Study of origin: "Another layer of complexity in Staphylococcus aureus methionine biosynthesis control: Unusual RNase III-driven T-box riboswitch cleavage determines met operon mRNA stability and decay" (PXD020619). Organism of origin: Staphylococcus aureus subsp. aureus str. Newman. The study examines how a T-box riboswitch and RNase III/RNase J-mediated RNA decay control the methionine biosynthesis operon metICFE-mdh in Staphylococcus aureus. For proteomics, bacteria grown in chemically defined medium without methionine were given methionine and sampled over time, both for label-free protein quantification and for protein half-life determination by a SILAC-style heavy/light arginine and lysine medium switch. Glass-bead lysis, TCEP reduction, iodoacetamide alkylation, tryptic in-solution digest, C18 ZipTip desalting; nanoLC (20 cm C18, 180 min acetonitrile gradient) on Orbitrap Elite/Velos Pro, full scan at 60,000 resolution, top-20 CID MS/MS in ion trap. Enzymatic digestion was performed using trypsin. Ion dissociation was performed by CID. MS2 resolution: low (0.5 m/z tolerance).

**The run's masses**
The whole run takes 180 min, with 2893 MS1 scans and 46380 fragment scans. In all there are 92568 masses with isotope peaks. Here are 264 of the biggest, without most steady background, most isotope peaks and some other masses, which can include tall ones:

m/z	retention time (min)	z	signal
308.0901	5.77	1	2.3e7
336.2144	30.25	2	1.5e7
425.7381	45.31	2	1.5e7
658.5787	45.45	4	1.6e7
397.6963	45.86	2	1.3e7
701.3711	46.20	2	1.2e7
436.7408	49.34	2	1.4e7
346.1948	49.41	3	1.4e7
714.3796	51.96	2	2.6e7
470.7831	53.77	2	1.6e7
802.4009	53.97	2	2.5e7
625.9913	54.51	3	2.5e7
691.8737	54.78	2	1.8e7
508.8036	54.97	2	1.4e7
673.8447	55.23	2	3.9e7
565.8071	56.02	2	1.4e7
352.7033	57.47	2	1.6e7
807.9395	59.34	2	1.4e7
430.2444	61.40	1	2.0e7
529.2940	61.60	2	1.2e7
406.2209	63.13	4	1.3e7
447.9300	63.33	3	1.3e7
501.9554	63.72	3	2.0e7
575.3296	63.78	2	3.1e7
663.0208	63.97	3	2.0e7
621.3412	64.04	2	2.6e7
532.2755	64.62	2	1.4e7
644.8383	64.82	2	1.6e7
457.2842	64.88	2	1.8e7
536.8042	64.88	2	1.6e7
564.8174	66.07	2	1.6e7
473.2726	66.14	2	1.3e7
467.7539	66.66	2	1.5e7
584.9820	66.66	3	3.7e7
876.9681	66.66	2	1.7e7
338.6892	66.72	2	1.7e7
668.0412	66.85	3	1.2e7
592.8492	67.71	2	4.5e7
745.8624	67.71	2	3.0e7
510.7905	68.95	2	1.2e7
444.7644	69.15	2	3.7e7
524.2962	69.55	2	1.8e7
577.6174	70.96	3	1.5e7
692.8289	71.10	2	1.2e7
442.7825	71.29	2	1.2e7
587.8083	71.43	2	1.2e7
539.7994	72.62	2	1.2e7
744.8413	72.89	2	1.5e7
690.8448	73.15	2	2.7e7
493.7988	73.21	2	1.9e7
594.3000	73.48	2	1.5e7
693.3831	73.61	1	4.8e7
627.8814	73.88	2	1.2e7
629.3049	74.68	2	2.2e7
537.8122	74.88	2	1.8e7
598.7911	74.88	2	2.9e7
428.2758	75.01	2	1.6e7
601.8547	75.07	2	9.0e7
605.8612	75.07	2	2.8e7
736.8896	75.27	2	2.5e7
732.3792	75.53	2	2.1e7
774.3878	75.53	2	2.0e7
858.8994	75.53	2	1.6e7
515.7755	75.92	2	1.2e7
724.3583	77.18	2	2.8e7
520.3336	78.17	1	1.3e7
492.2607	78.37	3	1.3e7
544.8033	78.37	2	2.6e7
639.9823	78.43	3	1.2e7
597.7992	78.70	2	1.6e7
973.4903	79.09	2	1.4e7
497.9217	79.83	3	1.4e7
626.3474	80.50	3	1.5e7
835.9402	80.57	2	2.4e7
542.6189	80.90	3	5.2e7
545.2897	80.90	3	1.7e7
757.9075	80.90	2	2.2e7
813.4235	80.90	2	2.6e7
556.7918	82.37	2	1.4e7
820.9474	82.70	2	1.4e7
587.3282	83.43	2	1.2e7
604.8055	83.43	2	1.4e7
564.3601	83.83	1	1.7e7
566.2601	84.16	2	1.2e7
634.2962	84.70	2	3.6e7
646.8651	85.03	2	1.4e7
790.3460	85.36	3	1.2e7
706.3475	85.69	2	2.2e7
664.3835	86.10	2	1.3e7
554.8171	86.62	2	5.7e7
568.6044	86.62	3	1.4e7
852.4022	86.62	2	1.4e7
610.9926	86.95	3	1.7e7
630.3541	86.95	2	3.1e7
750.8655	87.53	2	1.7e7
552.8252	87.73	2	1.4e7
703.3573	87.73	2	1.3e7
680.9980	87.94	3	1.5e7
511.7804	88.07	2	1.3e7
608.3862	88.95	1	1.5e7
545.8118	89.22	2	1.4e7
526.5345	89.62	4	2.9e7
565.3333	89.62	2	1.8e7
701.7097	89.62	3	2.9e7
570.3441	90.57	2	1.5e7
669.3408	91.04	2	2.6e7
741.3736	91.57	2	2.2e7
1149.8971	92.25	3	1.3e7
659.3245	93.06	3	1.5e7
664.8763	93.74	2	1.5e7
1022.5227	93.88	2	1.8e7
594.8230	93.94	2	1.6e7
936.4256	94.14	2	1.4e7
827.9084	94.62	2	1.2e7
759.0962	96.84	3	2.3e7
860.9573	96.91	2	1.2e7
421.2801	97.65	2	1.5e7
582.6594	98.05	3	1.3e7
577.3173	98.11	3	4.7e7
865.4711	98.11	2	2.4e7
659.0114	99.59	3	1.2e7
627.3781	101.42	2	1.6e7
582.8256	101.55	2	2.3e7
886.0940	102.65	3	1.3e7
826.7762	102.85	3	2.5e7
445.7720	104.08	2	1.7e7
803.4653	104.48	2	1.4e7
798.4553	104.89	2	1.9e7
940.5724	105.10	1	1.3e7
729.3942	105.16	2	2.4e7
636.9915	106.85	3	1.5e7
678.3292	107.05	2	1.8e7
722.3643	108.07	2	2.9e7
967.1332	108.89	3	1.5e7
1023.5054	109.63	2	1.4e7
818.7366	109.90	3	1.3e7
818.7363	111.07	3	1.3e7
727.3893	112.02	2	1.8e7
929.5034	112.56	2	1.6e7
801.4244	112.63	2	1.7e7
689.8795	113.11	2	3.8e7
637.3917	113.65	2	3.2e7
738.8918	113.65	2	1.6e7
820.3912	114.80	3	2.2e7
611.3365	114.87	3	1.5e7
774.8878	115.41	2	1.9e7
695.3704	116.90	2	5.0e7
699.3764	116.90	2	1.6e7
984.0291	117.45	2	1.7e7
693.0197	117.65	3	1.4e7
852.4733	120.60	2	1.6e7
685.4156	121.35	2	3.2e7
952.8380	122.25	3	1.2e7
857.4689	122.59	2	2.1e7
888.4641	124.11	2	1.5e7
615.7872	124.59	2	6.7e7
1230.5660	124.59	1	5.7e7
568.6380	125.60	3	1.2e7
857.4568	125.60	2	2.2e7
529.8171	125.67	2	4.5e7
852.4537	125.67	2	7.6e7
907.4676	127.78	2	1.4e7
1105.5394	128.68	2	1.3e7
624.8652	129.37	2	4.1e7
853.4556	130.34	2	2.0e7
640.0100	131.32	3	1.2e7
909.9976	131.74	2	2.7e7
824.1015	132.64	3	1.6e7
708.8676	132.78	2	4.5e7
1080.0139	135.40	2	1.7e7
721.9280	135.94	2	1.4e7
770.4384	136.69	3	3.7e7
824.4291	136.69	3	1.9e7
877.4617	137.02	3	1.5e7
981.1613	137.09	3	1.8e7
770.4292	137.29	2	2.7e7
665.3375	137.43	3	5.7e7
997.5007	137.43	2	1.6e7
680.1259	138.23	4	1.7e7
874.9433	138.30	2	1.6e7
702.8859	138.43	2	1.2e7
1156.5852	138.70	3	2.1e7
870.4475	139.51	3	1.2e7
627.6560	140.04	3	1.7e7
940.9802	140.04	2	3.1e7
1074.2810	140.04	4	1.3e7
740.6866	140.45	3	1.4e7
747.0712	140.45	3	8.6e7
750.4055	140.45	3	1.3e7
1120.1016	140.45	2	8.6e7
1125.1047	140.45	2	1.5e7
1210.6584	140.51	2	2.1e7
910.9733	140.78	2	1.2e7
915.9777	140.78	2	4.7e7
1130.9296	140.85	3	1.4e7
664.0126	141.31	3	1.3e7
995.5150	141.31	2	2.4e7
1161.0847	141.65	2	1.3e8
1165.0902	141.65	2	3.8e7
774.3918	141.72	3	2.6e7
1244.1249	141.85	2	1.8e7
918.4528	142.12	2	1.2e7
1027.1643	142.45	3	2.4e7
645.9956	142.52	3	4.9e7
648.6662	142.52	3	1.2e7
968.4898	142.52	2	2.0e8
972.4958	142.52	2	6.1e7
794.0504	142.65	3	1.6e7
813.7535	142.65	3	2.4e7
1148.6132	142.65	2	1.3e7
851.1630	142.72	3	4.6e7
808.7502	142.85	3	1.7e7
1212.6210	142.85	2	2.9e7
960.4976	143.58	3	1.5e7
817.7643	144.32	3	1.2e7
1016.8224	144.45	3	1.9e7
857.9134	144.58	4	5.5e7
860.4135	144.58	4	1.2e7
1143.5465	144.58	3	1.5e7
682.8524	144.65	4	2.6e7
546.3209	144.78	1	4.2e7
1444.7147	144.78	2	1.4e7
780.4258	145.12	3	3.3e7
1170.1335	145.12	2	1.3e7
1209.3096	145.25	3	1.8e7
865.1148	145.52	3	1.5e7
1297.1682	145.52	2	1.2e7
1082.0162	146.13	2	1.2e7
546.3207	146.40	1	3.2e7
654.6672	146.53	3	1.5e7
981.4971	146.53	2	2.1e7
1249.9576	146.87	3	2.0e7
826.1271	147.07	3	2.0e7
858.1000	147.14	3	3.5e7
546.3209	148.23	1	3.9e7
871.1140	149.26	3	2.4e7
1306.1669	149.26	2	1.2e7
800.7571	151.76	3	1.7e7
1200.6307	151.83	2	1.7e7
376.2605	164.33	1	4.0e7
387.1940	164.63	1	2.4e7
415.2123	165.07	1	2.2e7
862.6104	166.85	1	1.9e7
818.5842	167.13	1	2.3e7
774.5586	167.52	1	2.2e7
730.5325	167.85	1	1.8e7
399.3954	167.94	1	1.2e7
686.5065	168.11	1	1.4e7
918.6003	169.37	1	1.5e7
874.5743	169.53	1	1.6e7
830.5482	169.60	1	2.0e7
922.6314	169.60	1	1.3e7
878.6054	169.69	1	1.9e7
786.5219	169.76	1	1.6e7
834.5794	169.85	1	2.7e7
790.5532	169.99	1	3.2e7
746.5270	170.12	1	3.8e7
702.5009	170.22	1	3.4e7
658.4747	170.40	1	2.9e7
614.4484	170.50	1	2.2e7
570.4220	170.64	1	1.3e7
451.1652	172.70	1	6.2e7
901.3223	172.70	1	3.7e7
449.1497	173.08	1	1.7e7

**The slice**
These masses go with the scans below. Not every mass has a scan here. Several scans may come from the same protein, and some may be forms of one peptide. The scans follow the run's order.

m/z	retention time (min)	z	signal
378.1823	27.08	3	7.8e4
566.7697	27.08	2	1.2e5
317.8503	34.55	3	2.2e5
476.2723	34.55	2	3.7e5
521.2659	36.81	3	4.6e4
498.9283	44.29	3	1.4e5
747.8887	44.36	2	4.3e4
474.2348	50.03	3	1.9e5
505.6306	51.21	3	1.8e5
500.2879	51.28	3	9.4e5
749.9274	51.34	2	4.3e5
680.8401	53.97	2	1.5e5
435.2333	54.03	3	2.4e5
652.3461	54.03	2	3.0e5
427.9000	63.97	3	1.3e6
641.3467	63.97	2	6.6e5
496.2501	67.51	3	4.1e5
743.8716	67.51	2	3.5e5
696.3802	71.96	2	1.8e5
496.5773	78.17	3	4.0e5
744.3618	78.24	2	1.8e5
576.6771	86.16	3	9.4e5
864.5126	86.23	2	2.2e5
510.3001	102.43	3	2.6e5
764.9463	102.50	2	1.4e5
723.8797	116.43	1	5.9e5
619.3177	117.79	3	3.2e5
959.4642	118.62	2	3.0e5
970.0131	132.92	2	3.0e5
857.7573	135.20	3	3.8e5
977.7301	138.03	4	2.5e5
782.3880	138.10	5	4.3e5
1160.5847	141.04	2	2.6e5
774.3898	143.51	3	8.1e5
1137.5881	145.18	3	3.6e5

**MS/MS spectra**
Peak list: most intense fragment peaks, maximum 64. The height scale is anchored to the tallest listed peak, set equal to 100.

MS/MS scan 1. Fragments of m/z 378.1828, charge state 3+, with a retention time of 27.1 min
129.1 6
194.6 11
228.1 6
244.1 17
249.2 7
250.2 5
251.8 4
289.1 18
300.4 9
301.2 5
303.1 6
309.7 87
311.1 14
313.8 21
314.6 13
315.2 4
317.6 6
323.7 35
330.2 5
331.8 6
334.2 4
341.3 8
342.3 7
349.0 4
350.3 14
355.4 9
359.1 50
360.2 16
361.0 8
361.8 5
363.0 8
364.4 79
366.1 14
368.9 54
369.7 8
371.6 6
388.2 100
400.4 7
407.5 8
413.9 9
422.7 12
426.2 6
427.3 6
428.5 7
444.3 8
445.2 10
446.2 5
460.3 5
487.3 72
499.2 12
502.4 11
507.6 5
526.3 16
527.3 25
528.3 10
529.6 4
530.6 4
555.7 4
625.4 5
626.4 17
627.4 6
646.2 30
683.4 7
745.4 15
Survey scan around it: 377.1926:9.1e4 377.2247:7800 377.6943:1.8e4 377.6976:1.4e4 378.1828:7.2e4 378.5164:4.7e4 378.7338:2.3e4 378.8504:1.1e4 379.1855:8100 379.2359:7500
Potential peptides: {"C[Carbamidomethyl]HNSFVVNR": "95%"}
Source protein: Accessory gene regulator protein A (agrA, P0A0I7)
Fragment ions: 244.1 [y4^2+], 289.1 [y2], 323.7 [b5^2+], 364.4 [b6-H2O^2+], 388.2 [y3], 413.9 [b7-H2O^2+], 422.7 [b7^2+], 487.3 [y4], 499.2 [b4], 646.2 [b5], 745.4 [b6]

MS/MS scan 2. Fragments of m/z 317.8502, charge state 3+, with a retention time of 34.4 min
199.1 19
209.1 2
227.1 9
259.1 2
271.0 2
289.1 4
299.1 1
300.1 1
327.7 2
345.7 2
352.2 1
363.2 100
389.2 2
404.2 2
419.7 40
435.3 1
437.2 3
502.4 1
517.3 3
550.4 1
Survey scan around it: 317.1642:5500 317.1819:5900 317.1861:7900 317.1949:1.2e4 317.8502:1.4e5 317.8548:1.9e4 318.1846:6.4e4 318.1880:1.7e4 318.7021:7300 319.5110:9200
Potential peptides: {"LIAHLDNR": "99%"}
Source protein: Accessory gene regulator protein A (agrA, P0A0I7)
Fragment ions: 199.1 [a2], 227.1 [b2], 289.1 [y2], 327.7 [y5^2+], 363.2 [y6^2+], 419.7 [y7^2+], 435.3 [b4], 517.3 [y4]

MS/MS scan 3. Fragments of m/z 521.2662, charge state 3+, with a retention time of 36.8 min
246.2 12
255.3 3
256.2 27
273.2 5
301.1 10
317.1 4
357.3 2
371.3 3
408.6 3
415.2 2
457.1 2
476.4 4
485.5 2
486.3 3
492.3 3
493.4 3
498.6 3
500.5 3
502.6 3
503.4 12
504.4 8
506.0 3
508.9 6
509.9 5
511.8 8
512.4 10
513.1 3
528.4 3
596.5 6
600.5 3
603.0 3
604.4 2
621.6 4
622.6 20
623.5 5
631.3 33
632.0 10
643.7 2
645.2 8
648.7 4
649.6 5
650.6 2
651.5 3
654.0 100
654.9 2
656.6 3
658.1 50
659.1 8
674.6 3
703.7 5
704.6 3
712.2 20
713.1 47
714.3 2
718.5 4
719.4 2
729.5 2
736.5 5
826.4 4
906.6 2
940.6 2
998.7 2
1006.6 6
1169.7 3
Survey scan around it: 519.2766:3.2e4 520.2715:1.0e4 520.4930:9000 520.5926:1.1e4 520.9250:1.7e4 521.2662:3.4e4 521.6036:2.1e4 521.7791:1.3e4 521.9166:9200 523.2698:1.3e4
Potential peptides: {"HYGGLQGLNK[Label:13C(6)15N(2)]DDAR[Label:13C(6)15N(4)]": "99%"}
Source protein: 2,3-bisphosphoglycerate-dependent phosphoglycerate mutase (gpmA, A6QJQ5)
Fragment ions: 256.2 [y2], 273.2 [a2], 301.1 [b2], 357.3 [b7^2+], 371.3 [y3], 415.2 [b4], 486.3 [y4], 528.4 [b5], 596.5 [b11^2+], 603.0 [y11^2+], 604.4 [y5-H2O], 622.6 [y12-H2O^2+ or y5], 631.3 [y12^2+], 654.0 [b12^2+], 713.1 [y13^2+], 736.5 [y6], 826.4 [b8], 906.6 [y8], 940.6 [b9]

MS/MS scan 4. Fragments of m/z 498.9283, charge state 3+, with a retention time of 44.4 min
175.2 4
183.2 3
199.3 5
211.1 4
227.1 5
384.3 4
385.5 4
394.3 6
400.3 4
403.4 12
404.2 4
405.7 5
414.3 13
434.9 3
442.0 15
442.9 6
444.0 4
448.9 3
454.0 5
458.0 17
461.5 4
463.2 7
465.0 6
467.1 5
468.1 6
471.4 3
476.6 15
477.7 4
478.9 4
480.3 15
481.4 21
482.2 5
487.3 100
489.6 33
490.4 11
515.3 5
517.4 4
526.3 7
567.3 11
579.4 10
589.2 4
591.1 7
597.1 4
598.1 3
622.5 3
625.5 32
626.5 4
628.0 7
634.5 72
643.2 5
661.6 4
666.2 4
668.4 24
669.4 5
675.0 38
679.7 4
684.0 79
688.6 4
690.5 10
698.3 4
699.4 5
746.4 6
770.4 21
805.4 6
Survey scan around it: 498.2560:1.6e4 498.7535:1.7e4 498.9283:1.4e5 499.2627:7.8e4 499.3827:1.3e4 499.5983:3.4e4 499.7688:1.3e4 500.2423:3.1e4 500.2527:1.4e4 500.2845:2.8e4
Potential peptides: {"KVSEFVHTYTQR": "99%"}
Source protein: Uroporphyrinogen decarboxylase (hemE, A6QI15)
Fragment ions: 175.2 [y1], 403.4 [y6^2+], 414.3 [b7^2+], 567.3 [y4], 625.5 [y10-H2O^2+], 634.5 [y10^2+], 668.4 [y5], 669.4 [y5 M+1], 675.0 [y11-H2O^2+], 684.0 [y11^2+], 690.5 [b6], 805.4 [y6]

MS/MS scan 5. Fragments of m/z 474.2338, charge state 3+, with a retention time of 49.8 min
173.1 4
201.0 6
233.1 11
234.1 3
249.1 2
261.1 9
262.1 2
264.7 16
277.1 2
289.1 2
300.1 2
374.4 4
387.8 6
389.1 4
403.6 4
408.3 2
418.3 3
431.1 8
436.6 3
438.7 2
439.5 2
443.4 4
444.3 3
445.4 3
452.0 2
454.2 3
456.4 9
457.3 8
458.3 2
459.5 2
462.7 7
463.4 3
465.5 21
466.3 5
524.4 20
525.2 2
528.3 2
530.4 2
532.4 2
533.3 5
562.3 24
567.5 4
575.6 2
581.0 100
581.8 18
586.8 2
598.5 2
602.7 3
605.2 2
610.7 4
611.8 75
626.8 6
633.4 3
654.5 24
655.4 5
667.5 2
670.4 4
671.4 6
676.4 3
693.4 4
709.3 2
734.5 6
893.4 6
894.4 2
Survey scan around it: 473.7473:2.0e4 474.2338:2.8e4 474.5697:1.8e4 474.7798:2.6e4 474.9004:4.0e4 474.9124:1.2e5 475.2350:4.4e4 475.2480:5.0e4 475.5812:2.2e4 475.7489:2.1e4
Potential peptides: {"IFIC[Carbamidomethyl]EDDPKQR": "99%"}
Source protein: Accessory gene regulator protein A (agrA, P0A0I7)
Fragment ions: 233.1 [a2], 261.1 [b2], 264.7 [y4^2+], 524.4 [y8^2+], 528.3 [y4], 581.0 [y9^2+], 654.5 [y10^2+], 893.4 [b7], 894.4 [b7 M+1]

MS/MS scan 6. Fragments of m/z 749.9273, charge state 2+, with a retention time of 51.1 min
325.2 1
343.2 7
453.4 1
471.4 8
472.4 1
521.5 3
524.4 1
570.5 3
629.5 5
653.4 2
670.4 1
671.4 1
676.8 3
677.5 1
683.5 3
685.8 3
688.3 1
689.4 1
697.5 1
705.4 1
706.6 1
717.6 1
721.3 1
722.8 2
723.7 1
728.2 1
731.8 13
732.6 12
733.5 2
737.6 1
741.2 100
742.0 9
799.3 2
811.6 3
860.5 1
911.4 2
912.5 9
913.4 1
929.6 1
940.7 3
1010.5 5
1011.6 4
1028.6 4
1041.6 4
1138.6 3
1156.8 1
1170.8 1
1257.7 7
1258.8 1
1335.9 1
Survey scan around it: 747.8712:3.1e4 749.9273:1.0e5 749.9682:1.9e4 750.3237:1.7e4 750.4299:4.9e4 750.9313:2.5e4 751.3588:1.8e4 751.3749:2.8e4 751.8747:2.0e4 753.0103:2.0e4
Potential peptides: {"QLSETEQLVKPVK": "99%"}
Source protein: Phosphoribosylaminoimidazole-succinocarboxamide synthase (purC, A6QFS5)
Fragment ions: 343.2 [y3], 471.4 [y4], 472.4 [y4 M+1], 521.5 [y9^2+], 570.5 [y5], 629.5 [y11^2+], 683.5 [y6], 685.8 [y12^2+], 688.3 [b6], 741.2 [p-H2O^2+], 811.6 [y7], 912.5 [b8-NH3], 913.4 [b8-NH3 M+1], 940.7 [y8], 1010.5 [b9-H2O], 1028.6 [b9], 1041.6 [y9], 1138.6 [b10-H2O], 1257.7 [y11], 1258.8 [y11 M+1]

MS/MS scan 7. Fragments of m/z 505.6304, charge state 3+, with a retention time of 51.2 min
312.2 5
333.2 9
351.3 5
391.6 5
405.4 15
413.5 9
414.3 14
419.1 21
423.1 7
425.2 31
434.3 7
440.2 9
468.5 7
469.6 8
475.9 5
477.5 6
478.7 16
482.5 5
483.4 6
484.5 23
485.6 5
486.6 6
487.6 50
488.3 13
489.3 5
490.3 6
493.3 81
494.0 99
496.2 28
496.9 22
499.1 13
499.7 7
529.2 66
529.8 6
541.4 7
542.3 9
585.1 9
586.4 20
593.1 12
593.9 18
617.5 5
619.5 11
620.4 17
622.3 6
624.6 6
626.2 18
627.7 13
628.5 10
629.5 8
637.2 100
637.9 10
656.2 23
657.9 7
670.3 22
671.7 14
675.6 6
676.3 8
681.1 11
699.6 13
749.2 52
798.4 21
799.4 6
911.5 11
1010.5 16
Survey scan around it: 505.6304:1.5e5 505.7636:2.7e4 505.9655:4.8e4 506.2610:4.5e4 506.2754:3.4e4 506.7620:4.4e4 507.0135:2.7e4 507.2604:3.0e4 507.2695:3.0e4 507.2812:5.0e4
Relative to scan 6, the neutral mass is about 16.03 Da heavier. Moved by the same mass, divided by the ion's charge: scan 6's y4 to 487.6, y5 to 586.4, y6 to 699.6, y9^2+ to 529.2, y11^2+ to 637.2.
Potential peptides: {"QLSETEQLVK[Label:13C(6)15N(2)]PVK[Label:13C(6)15N(2)]": "99%"}
Source protein: Phosphoribosylaminoimidazole-succinocarboxamide synthase (purC, A6QFS5)
Fragment ions: 312.2 [b3-NH3], 333.2 [y3-H2O], 351.3 [y3], 414.3 [y7^2+], 425.2 [y11^3+], 440.2 [b4-H2O], 478.7 [y8^2+], 487.6 [y4], 529.2 [y9^2+], 541.4 [b5-H2O], 542.3 [b5-NH3], 586.4 [y5], 593.9 [y10^2+], 637.2 [y11^2+], 670.3 [b6-H2O], 681.1 [b12^2+], 699.6 [y6], 798.4 [b7-H2O], 799.4 [b7-H2O M+1], 911.5 [b8-H2O], 1010.5 [b9-H2O]

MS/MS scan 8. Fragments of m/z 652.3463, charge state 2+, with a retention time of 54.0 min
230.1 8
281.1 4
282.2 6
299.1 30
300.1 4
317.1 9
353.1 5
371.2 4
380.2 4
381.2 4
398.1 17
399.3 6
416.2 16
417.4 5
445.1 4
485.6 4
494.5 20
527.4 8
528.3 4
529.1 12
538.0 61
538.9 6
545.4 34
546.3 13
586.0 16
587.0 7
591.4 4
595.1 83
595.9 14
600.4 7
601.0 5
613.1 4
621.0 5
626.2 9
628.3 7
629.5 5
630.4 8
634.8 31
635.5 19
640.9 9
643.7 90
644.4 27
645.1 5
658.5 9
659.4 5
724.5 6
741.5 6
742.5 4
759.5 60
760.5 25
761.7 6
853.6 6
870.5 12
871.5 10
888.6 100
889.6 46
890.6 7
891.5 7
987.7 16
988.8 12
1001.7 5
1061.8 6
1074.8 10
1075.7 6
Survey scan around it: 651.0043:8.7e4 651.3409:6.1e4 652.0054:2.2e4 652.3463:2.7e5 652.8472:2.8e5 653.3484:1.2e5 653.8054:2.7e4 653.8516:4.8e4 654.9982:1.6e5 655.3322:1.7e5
Potential peptides: {"DNSVETIELKR": "99%"}
Source protein: Accessory gene regulator protein A (agrA, P0A0I7)
Fragment ions: 230.1 [b2], 299.1 [b3-H2O], 317.1 [b3], 398.1 [b4-H2O], 416.2 [b4 or y3], 494.5 [y8^2+], 529.1 [y9-H2O^2+], 538.0 [y9^2+], 545.4 [y4 or b5], 586.0 [y10-H2O^2+], 595.1 [y10^2+], 628.3 [b6-H2O], 643.7 [p-H2O^2+], 658.5 [y5], 659.4 [y5 M+1], 759.5 [y6], 760.5 [y6 M+1], 870.5 [b8-H2O or y7-H2O], 888.6 [y7], 889.6 [y7 M+1], 987.7 [y8], 988.8 [y8 M+1], 1001.7 [b9], 1074.8 [y9], 1075.7 [y9 M+1]

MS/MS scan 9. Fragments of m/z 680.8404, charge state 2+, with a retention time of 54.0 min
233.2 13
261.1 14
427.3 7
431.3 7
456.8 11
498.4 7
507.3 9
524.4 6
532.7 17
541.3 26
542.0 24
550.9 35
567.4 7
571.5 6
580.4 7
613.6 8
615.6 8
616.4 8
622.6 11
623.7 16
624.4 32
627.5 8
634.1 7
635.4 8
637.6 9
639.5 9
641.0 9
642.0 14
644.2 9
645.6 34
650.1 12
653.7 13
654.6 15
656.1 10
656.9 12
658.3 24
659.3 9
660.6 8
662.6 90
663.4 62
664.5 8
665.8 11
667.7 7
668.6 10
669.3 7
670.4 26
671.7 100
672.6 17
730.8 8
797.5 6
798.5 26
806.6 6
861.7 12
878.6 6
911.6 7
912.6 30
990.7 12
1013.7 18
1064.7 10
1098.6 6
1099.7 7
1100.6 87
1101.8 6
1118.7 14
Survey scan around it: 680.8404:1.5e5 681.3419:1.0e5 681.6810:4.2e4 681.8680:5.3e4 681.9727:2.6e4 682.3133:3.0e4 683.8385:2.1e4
Potential peptides: {"IFSTNQENELR[Label:13C(6)15N(4)]": "99%"}
Source protein: Phosphoribosylaminoimidazole-succinocarboxamide synthase (purC, A6QFS5)
Fragment ions: 233.2 [a2], 261.1 [b2], 427.3 [y3], 431.3 [b4-H2O], 456.8 [y7^2+], 507.3 [y8^2+], 524.4 [y4-NH3], 541.3 [y4], 550.9 [y9^2+], 624.4 [y10^2+], 670.4 [y5], 671.7 [p-H2O^2+], 798.5 [y6], 912.6 [y7], 1013.7 [y8], 1100.6 [y9], 1101.8 [y9 M+1]

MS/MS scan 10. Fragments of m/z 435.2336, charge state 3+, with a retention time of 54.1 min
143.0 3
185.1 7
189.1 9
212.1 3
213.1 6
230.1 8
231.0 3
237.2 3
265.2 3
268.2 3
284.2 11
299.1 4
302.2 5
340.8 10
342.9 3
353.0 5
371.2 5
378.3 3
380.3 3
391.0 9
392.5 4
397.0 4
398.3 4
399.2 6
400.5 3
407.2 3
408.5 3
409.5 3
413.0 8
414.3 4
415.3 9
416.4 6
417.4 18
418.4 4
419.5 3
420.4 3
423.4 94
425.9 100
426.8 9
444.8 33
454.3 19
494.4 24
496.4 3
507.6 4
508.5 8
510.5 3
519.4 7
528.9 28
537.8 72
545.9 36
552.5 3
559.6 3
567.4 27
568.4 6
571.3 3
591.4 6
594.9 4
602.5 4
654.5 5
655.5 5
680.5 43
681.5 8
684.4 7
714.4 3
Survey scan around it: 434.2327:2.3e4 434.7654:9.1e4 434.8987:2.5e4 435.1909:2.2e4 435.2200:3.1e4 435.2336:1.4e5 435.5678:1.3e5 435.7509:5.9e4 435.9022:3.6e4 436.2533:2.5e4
Same neutral mass as scan 8, at another charge and at about the same time. Recurring here: that scan's b2, y8^2+ and y9^2+.
Potential peptides: {"DNSVETIELKR": "99%"}
Source protein: Accessory gene regulator protein A (agrA, P0A0I7)
Fragment ions: 230.1 [b2], 444.8 [b8^2+ or y7^2+], 494.4 [y8^2+], 528.9 [y9-H2O^2+], 537.8 [y9^2+]

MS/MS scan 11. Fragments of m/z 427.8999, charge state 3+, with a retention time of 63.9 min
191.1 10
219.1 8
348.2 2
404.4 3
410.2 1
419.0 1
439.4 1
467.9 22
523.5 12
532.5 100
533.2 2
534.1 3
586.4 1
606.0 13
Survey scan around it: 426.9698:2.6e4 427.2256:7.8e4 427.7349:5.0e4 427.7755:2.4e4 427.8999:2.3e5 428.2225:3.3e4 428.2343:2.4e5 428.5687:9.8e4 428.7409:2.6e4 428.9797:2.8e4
Potential peptides: {"AFEGFKVEQVK": "90%"}
Source protein: 2,3-bisphosphoglycerate-independent phosphoglycerate mutase (gpmI, P64269)
Fragment ions: 191.1 [a2], 219.1 [b2], 348.2 [b3], 404.4 [y10^3+], 467.9 [y8^2+], 523.5 [y9-H2O^2+], 532.5 [y9^2+], 606.0 [y10^2+]

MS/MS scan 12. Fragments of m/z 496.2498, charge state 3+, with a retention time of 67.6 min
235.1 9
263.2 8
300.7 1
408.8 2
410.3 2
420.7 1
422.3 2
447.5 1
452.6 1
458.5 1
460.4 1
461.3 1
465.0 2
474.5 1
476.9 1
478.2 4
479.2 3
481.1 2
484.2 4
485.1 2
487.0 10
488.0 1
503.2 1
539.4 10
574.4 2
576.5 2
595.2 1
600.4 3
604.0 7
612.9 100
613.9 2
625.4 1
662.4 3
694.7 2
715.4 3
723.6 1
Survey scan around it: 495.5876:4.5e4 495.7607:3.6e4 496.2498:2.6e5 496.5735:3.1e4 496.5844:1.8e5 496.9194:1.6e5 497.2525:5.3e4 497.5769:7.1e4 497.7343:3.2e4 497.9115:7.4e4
Potential peptides: {"YVFSFKDPNANGK": "99%"}
Source protein: Uncharacterized protein (NWMN_2270, A0A0H3KA57)
Fragment ions: 235.1 [a2], 263.2 [b2], 422.3 [y8^2+], 487.0 [y9-H2O^2+], 539.4 [y10^2+], 600.4 [y6], 604.0 [y11-H2O^2+], 612.9 [y11^2+], 715.4 [y7]

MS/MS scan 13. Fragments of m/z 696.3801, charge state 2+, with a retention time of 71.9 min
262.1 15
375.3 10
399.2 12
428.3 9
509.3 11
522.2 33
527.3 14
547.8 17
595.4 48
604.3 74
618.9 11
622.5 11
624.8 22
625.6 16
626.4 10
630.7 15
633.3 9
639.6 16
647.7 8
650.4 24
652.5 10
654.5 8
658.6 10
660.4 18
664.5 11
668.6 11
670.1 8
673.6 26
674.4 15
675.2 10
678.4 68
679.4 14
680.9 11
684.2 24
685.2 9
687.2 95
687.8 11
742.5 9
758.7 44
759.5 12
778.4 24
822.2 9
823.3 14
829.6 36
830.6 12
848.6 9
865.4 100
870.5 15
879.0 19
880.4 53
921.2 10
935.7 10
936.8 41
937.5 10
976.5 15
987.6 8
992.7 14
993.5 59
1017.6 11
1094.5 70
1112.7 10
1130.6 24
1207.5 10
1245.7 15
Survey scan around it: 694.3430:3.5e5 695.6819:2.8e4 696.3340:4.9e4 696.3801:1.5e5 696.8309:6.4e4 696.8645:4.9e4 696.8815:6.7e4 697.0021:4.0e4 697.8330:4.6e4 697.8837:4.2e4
Potential peptides: {"LALTQSQQFIDK": "99%"}
Source protein: Porphobilinogen deaminase (hemC, A6QHK4)
Fragment ions: 262.1 [y2], 375.3 [y3], 399.2 [b4], 509.3 [b5-H2O], 522.2 [y4], 527.3 [b5], 547.8 [y9^2+], 595.4 [y10-H2O^2+], 604.3 [y10^2+], 633.3 [y5-NH3], 650.4 [y5], 687.2 [p-H2O^2+], 742.5 [b7], 778.4 [y6], 865.4 [y7], 870.5 [b8], 976.5 [y8-NH3], 993.5 [y8], 1017.6 [b9], 1094.5 [y9], 1130.6 [b10], 1207.5 [y10], 1245.7 [b11]

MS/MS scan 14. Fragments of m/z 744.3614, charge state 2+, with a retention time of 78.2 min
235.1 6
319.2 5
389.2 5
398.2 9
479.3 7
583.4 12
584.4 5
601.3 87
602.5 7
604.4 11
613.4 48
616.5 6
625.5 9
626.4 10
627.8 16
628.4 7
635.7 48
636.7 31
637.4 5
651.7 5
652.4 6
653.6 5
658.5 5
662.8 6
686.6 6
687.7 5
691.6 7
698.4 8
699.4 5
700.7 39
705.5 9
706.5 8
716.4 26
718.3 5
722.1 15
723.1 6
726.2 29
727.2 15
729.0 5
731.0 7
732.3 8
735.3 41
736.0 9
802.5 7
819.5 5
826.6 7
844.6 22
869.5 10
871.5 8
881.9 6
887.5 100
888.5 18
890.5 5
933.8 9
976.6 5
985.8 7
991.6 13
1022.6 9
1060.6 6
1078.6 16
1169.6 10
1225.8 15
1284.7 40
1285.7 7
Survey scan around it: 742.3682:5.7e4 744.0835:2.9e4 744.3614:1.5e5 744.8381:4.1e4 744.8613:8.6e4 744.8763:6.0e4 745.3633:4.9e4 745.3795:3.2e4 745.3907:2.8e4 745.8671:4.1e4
Potential peptides: {"YVFSFKDPNAN[Deamidated]GK": "98%"}
Source protein: Uncharacterized protein (NWMN_2270, A0A0H3KA57)
Fragment ions: 235.1 [a2], 319.2 [y3], 479.3 [b4-H2O], 583.4 [y6-H2O], 601.3 [y6], 602.5 [y6 M+1], 604.4 [y11-H2O^2+], 613.4 [y11^2+], 616.5 [a5], 626.4 [b5-H2O], 698.4 [y7-H2O], 716.4 [y7], 735.3 [p-H2O^2+], 844.6 [y8], 869.5 [b7-H2O], 887.5 [b7], 888.5 [b7 M+1], 991.6 [y9], 1060.6 [y10-H2O], 1078.6 [y10], 1169.6 [b10], 1225.8 [y11], 1284.7 [b11], 1285.7 [b11 M+1]

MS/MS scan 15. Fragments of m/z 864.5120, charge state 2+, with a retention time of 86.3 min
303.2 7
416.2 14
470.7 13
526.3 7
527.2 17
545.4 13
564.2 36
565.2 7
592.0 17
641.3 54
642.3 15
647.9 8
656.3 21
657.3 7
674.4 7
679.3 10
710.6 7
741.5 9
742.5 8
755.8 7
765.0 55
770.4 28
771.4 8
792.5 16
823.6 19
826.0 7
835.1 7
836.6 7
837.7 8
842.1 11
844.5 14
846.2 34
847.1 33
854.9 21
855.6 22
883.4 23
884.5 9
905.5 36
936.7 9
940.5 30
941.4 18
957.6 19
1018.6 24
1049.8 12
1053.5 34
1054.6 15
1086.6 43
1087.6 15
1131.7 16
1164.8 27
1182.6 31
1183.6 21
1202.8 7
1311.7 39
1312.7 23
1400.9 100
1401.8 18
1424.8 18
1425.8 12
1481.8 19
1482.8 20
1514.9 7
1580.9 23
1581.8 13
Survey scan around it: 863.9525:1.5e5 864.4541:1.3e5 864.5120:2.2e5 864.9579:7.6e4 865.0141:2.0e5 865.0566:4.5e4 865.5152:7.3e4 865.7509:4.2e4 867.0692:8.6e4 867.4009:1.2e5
Potential peptides: {"AKKPTALIILDGFANR": "99%"}
Source protein: 2,3-bisphosphoglycerate-independent phosphoglycerate mutase (gpmI, P64269)
Fragment ions: 526.3 [b5], 564.2 [y5], 565.2 [y5 M+1], 679.3 [y6], 710.6 [b7], 765.0 [y14^2+], 792.5 [y7], 823.6 [b8], 855.6 [p-H2O^2+], 905.5 [y8], 936.7 [b9], 1018.6 [y9], 1049.8 [b10], 1131.7 [y10], 1164.8 [b11], 1202.8 [y11], 1400.9 [y13], 1401.8 [y13 M+1]

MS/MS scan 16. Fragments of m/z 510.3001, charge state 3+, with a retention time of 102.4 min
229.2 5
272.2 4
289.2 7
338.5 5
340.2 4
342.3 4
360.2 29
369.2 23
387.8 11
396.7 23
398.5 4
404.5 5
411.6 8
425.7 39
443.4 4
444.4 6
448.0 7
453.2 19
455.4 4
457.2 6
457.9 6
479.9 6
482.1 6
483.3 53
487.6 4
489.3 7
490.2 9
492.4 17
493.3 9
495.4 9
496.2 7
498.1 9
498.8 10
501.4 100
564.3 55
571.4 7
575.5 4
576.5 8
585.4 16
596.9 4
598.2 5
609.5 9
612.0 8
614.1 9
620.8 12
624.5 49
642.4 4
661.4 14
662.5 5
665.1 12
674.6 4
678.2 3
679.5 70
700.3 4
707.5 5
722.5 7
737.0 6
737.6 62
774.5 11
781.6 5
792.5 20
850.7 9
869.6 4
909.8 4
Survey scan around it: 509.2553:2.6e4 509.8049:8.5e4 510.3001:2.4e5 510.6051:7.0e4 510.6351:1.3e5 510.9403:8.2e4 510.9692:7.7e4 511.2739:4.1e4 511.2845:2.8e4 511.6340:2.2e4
Compared with scan 15, this peptide measures about 199.13 Da lighter. Recurring here: that scan's y5, y6 and y7. Shifted by that mass: that scan's b8 to 624.5 (b6 here), b9 to 737.6 (b7 here), b10 to 850.7 (b8 here).
Potential peptides: {"KPTALIILDGFANR": "99%"}
Source protein: 2,3-bisphosphoglycerate-independent phosphoglycerate mutase (gpmI, P64269)
Fragment ions: 272.2 [y2-NH3], 289.2 [y2], 340.2 [y6^2+], 342.3 [y3-H2O], 360.2 [y3], 369.2 [b7^2+], 387.8 [y7-H2O^2+], 396.7 [y7^2+], 425.7 [b8^2+], 453.2 [y8^2+], 483.3 [b9^2+], 489.3 [y4-H2O], 490.2 [y4-NH3], 564.3 [y5], 585.4 [b11^2+], 612.0 [b12-H2O^2+], 620.8 [b12^2+], 624.5 [b6], 661.4 [y6-H2O], 662.5 [y6-H2O M+1], 679.5 [y6], 737.6 [b7], 774.5 [y7-H2O], 792.5 [y7], 850.7 [b8]

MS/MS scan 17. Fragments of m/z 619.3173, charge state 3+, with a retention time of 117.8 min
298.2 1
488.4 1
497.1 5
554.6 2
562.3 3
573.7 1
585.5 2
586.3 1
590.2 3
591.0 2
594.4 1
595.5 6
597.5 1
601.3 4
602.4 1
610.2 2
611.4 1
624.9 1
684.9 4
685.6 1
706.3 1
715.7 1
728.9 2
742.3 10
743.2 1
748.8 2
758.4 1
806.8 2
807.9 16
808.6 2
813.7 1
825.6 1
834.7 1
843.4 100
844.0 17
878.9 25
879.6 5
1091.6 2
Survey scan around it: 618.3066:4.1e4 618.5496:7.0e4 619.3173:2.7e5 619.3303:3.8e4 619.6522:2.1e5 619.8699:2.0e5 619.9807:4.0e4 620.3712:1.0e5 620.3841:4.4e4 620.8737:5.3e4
Potential peptides: {"VAAMDFIFK[Label:13C(6)15N(2)]DDPAELR[Label:13C(6)15N(4)]": "99%"}
Source protein: Accessory gene regulator protein A (agrA, P0A0I7)
Fragment ions: 595.5 [y5], 684.9 [y11^2+], 742.3 [y12^2+], 807.9 [y13^2+], 843.4 [y14^2+], 878.9 [y15^2+], 1091.6 [y9-NH3]

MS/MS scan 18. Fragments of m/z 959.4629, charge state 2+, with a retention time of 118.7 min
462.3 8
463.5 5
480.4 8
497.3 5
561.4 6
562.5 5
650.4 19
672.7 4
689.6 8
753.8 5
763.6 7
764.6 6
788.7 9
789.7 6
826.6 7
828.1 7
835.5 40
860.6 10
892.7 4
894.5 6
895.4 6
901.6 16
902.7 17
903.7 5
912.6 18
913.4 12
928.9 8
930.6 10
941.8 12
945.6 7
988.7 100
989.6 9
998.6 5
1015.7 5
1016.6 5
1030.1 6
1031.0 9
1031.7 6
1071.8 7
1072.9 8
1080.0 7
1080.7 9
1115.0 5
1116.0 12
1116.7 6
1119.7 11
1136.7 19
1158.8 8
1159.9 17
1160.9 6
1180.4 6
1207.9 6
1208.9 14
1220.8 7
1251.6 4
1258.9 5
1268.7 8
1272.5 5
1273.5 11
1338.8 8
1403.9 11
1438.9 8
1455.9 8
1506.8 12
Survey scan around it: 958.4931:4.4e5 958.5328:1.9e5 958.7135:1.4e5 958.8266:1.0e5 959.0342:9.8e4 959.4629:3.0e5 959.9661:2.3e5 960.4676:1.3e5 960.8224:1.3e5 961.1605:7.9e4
Potential peptides: {"TFYN[Deamidated]GNTMPQIGLGTFR": "75%", "TFYNGN[Deamidated]TMPQIGLGTFR": "25%"}
Same sequence; the site is what is uncertain.
Source protein: Oxidoreductase (NWMN_1678, A0A0H3KH77)
Fragment ions (top candidate): 462.3 [y4-H2O], 480.4 [y4], 650.4 [y6], 763.6 [y7], 835.5 [y15^2+], 930.6 [b8], 988.7 [y9], 989.6 [y9 M+1], 1119.7 [y10], 1220.8 [y11], 1251.6 [b11-NH3], 1268.7 [b11], 1438.9 [b13], 1506.8 [y14]

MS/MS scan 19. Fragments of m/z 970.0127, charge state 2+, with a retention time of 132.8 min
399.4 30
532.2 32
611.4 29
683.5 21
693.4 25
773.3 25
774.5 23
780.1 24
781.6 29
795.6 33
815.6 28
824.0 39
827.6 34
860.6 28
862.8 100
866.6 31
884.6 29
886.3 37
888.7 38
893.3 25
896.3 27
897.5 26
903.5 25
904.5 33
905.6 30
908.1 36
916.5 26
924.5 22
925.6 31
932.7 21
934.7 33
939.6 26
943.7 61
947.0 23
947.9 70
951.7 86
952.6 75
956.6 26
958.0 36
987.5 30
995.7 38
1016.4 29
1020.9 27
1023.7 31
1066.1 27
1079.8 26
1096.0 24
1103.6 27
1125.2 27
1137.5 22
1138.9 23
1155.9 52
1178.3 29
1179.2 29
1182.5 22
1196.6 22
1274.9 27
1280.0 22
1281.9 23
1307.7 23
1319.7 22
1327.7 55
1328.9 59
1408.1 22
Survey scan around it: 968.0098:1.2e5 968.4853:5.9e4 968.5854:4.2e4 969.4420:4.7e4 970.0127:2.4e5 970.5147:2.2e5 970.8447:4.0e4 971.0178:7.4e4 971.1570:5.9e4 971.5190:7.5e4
Potential peptides: no reliable match

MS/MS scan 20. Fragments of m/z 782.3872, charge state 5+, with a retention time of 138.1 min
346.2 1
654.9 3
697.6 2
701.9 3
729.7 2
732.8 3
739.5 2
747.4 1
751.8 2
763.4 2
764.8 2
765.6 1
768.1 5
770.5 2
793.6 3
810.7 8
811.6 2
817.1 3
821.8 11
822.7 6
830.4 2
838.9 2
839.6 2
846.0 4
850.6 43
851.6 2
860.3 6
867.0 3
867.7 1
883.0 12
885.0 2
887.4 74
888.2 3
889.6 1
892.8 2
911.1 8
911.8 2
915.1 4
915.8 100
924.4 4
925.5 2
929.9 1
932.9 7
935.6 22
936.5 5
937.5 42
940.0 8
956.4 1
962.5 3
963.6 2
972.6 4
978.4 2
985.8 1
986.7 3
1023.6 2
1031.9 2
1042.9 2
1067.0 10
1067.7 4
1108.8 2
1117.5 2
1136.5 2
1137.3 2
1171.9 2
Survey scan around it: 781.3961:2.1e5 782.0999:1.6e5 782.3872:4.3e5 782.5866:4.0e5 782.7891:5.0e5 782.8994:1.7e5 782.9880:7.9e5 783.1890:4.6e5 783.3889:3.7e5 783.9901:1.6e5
Potential peptides: {"YSLFDITHQPELC[Carbamidomethyl]AYVTHLPVDNYHTDAAILYK": "90%"}
Source protein: Uroporphyrinogen decarboxylase (hemE, A6QI15)
Fragment ions: 654.9 [y11^2+], 793.6 [y7], 810.7 [y14^2+], 867.0 [y15^2+], 935.6 [y16^2+]

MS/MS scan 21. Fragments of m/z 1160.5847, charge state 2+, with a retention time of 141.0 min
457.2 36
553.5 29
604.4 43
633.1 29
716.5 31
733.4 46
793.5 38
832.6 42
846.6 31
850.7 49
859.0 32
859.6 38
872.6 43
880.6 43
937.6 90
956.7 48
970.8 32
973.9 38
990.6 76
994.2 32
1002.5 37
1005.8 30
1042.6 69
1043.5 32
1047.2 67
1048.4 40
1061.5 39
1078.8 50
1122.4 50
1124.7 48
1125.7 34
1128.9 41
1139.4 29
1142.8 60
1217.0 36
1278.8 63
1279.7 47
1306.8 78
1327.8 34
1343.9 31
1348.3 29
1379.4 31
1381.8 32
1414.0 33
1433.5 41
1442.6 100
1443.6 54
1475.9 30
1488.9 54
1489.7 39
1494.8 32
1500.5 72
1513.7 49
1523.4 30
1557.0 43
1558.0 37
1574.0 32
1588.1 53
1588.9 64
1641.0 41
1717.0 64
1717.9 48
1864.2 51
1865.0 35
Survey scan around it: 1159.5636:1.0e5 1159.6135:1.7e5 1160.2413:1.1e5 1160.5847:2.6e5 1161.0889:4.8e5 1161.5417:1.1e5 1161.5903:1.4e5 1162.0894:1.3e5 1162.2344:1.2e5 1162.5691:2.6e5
Potential peptides: {"LGFENGEVFREPLVEFFYK": "99%"}
Source protein: Phosphoribosylaminoimidazole-succinocarboxamide synthase (purC, A6QFS5)
Fragment ions: 457.2 [y3], 604.4 [y4], 733.4 [y5], 832.6 [y6], 846.6 [b8], 880.6 [y14^2+], 937.6 [y15^2+], 1002.5 [y16^2+], 1042.6 [y8], 1043.5 [y8 M+1], 1278.8 [b11], 1279.7 [b11 M+1], 1327.8 [y10], 1488.9 [b13], 1489.7 [b13 M+1], 1574.0 [y12], 1588.1 [b14], 1588.9 [b14 M+1], 1717.0 [b15], 1717.9 [b15 M+1], 1864.2 [b16], 1865.0 [b16 M+1]

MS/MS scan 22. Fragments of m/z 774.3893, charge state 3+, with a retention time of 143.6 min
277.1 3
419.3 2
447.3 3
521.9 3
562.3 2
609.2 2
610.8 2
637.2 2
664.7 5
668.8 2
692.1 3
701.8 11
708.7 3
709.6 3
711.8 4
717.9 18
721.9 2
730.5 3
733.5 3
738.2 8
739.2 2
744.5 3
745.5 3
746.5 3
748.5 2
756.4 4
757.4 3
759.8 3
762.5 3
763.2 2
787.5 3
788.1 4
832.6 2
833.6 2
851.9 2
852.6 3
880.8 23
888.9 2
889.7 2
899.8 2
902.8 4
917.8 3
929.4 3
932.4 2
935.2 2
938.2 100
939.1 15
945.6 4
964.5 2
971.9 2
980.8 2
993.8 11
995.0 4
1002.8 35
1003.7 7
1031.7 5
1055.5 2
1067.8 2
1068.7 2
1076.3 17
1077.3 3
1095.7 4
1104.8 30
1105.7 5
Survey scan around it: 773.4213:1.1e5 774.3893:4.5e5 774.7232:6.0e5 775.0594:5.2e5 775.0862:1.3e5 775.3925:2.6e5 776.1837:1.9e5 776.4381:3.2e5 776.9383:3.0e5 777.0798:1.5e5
Against scan 21, this peptide measures about 0.99 Da heavier. Recurring here: that scan's y5, y14^2+ and y16^2+.
Potential peptides: {"LGFEN[Deamidated]GEVFREPLVEFFYK": "98%"}
Source protein: Phosphoribosylaminoimidazole-succinocarboxamide synthase (purC, A6QFS5)
Fragment ions: 447.3 [b4], 562.3 [b5], 717.9 [y17^3+], 733.5 [y5], 787.5 [y12^2+], 880.8 [y14^2+], 938.2 [y15^2+], 945.6 [y7], 993.8 [y16-H2O^2+], 1002.8 [y16^2+], 1076.3 [y17^2+], 1104.8 [y18^2+]

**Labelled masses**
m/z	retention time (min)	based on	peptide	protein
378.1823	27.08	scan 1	C[Carbamidomethyl]HNSFVVNR	agrA
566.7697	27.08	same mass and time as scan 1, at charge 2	C[Carbamidomethyl]HNSFVVNR	agrA
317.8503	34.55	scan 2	LIAHLDNR	agrA
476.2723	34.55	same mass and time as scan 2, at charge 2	LIAHLDNR	agrA
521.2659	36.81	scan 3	HYGGLQGLNK[Label:13C(6)15N(2)]DDAR[Label:13C(6)15N(4)]	gpmA
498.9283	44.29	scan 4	KVSEFVHTYTQR	hemE
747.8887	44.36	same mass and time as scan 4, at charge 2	KVSEFVHTYTQR	hemE
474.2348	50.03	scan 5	IFIC[Carbamidomethyl]EDDPKQR	agrA
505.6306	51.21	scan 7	QLSETEQLVK[Label:13C(6)15N(2)]PVK[Label:13C(6)15N(2)]	purC
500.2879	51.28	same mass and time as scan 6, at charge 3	QLSETEQLVKPVK	purC
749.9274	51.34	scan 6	QLSETEQLVKPVK	purC
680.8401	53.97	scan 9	IFSTNQENELR[Label:13C(6)15N(4)]	purC
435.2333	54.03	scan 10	DNSVETIELKR	agrA
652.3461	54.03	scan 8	DNSVETIELKR	agrA
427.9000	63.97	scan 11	AFEGFKVEQVK	gpmI
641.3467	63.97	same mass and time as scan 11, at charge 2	AFEGFKVEQVK	gpmI
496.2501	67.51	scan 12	YVFSFKDPNANGK	Uncharacterized protein (A0A0H3KA57)
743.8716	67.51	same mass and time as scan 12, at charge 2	YVFSFKDPNANGK	Uncharacterized protein (A0A0H3KA57)
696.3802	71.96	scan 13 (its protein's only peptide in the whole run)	LALTQSQQFIDK	hemC (rests on one peptide)
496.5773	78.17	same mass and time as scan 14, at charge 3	YVFSFKDPNAN[Deamidated]GK	Uncharacterized protein (A0A0H3KA57)
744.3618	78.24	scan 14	YVFSFKDPNAN[Deamidated]GK	Uncharacterized protein (A0A0H3KA57)
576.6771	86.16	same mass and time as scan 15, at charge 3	AKKPTALIILDGFANR	gpmI
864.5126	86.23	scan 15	AKKPTALIILDGFANR	gpmI
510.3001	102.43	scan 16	KPTALIILDGFANR	gpmI
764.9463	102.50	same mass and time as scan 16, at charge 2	KPTALIILDGFANR	gpmI
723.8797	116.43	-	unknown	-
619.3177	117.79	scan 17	VAAMDFIFK[Label:13C(6)15N(2)]DDPAELR[Label:13C(6)15N(4)]	agrA
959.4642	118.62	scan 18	TFYN[Deamidated]GNTMPQIGLGTFR (site uncertain)	Oxidoreductase (A0A0H3KH77)
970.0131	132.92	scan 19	unknown	-
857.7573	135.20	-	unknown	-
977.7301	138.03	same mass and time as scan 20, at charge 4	YSLFDITHQPELC[Carbamidomethyl]AYVTHLPVDNYHTDAAILYK	hemE
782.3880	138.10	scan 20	YSLFDITHQPELC[Carbamidomethyl]AYVTHLPVDNYHTDAAILYK	hemE
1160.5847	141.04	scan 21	LGFENGEVFREPLVEFFYK	purC
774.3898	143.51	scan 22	LGFEN[Deamidated]GEVFREPLVEFFYK	purC
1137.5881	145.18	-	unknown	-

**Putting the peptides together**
- Scans 1, 2, 5, 8, 10 and 17: 5 peptides of Accessory gene regulator protein A (agrA, P0A0I7). These scans cover residues 3-13, 102-117, 137-147, 171-178 and 199-207 of its 238 residues.
- Scans 4 and 20: 2 peptides of Uroporphyrinogen decarboxylase (hemE, A6QI15). These scans cover residues 43-75 and 334-345 of its 345 residues.
- Scans 6, 7, 9, 21 and 22: 3 peptides of Phosphoribosylaminoimidazole-succinocarboxamide synthase (purC, A6QFS5). These scans cover residues 12-22, 70-82 and 102-120 of its 234 residues.
- Scans 11, 15 and 16: 3 peptides of 2,3-bisphosphoglycerate-independent phosphoglycerate mutase (gpmI, P64269). These scans cover residues 2-17 and 272-282 of its 505 residues.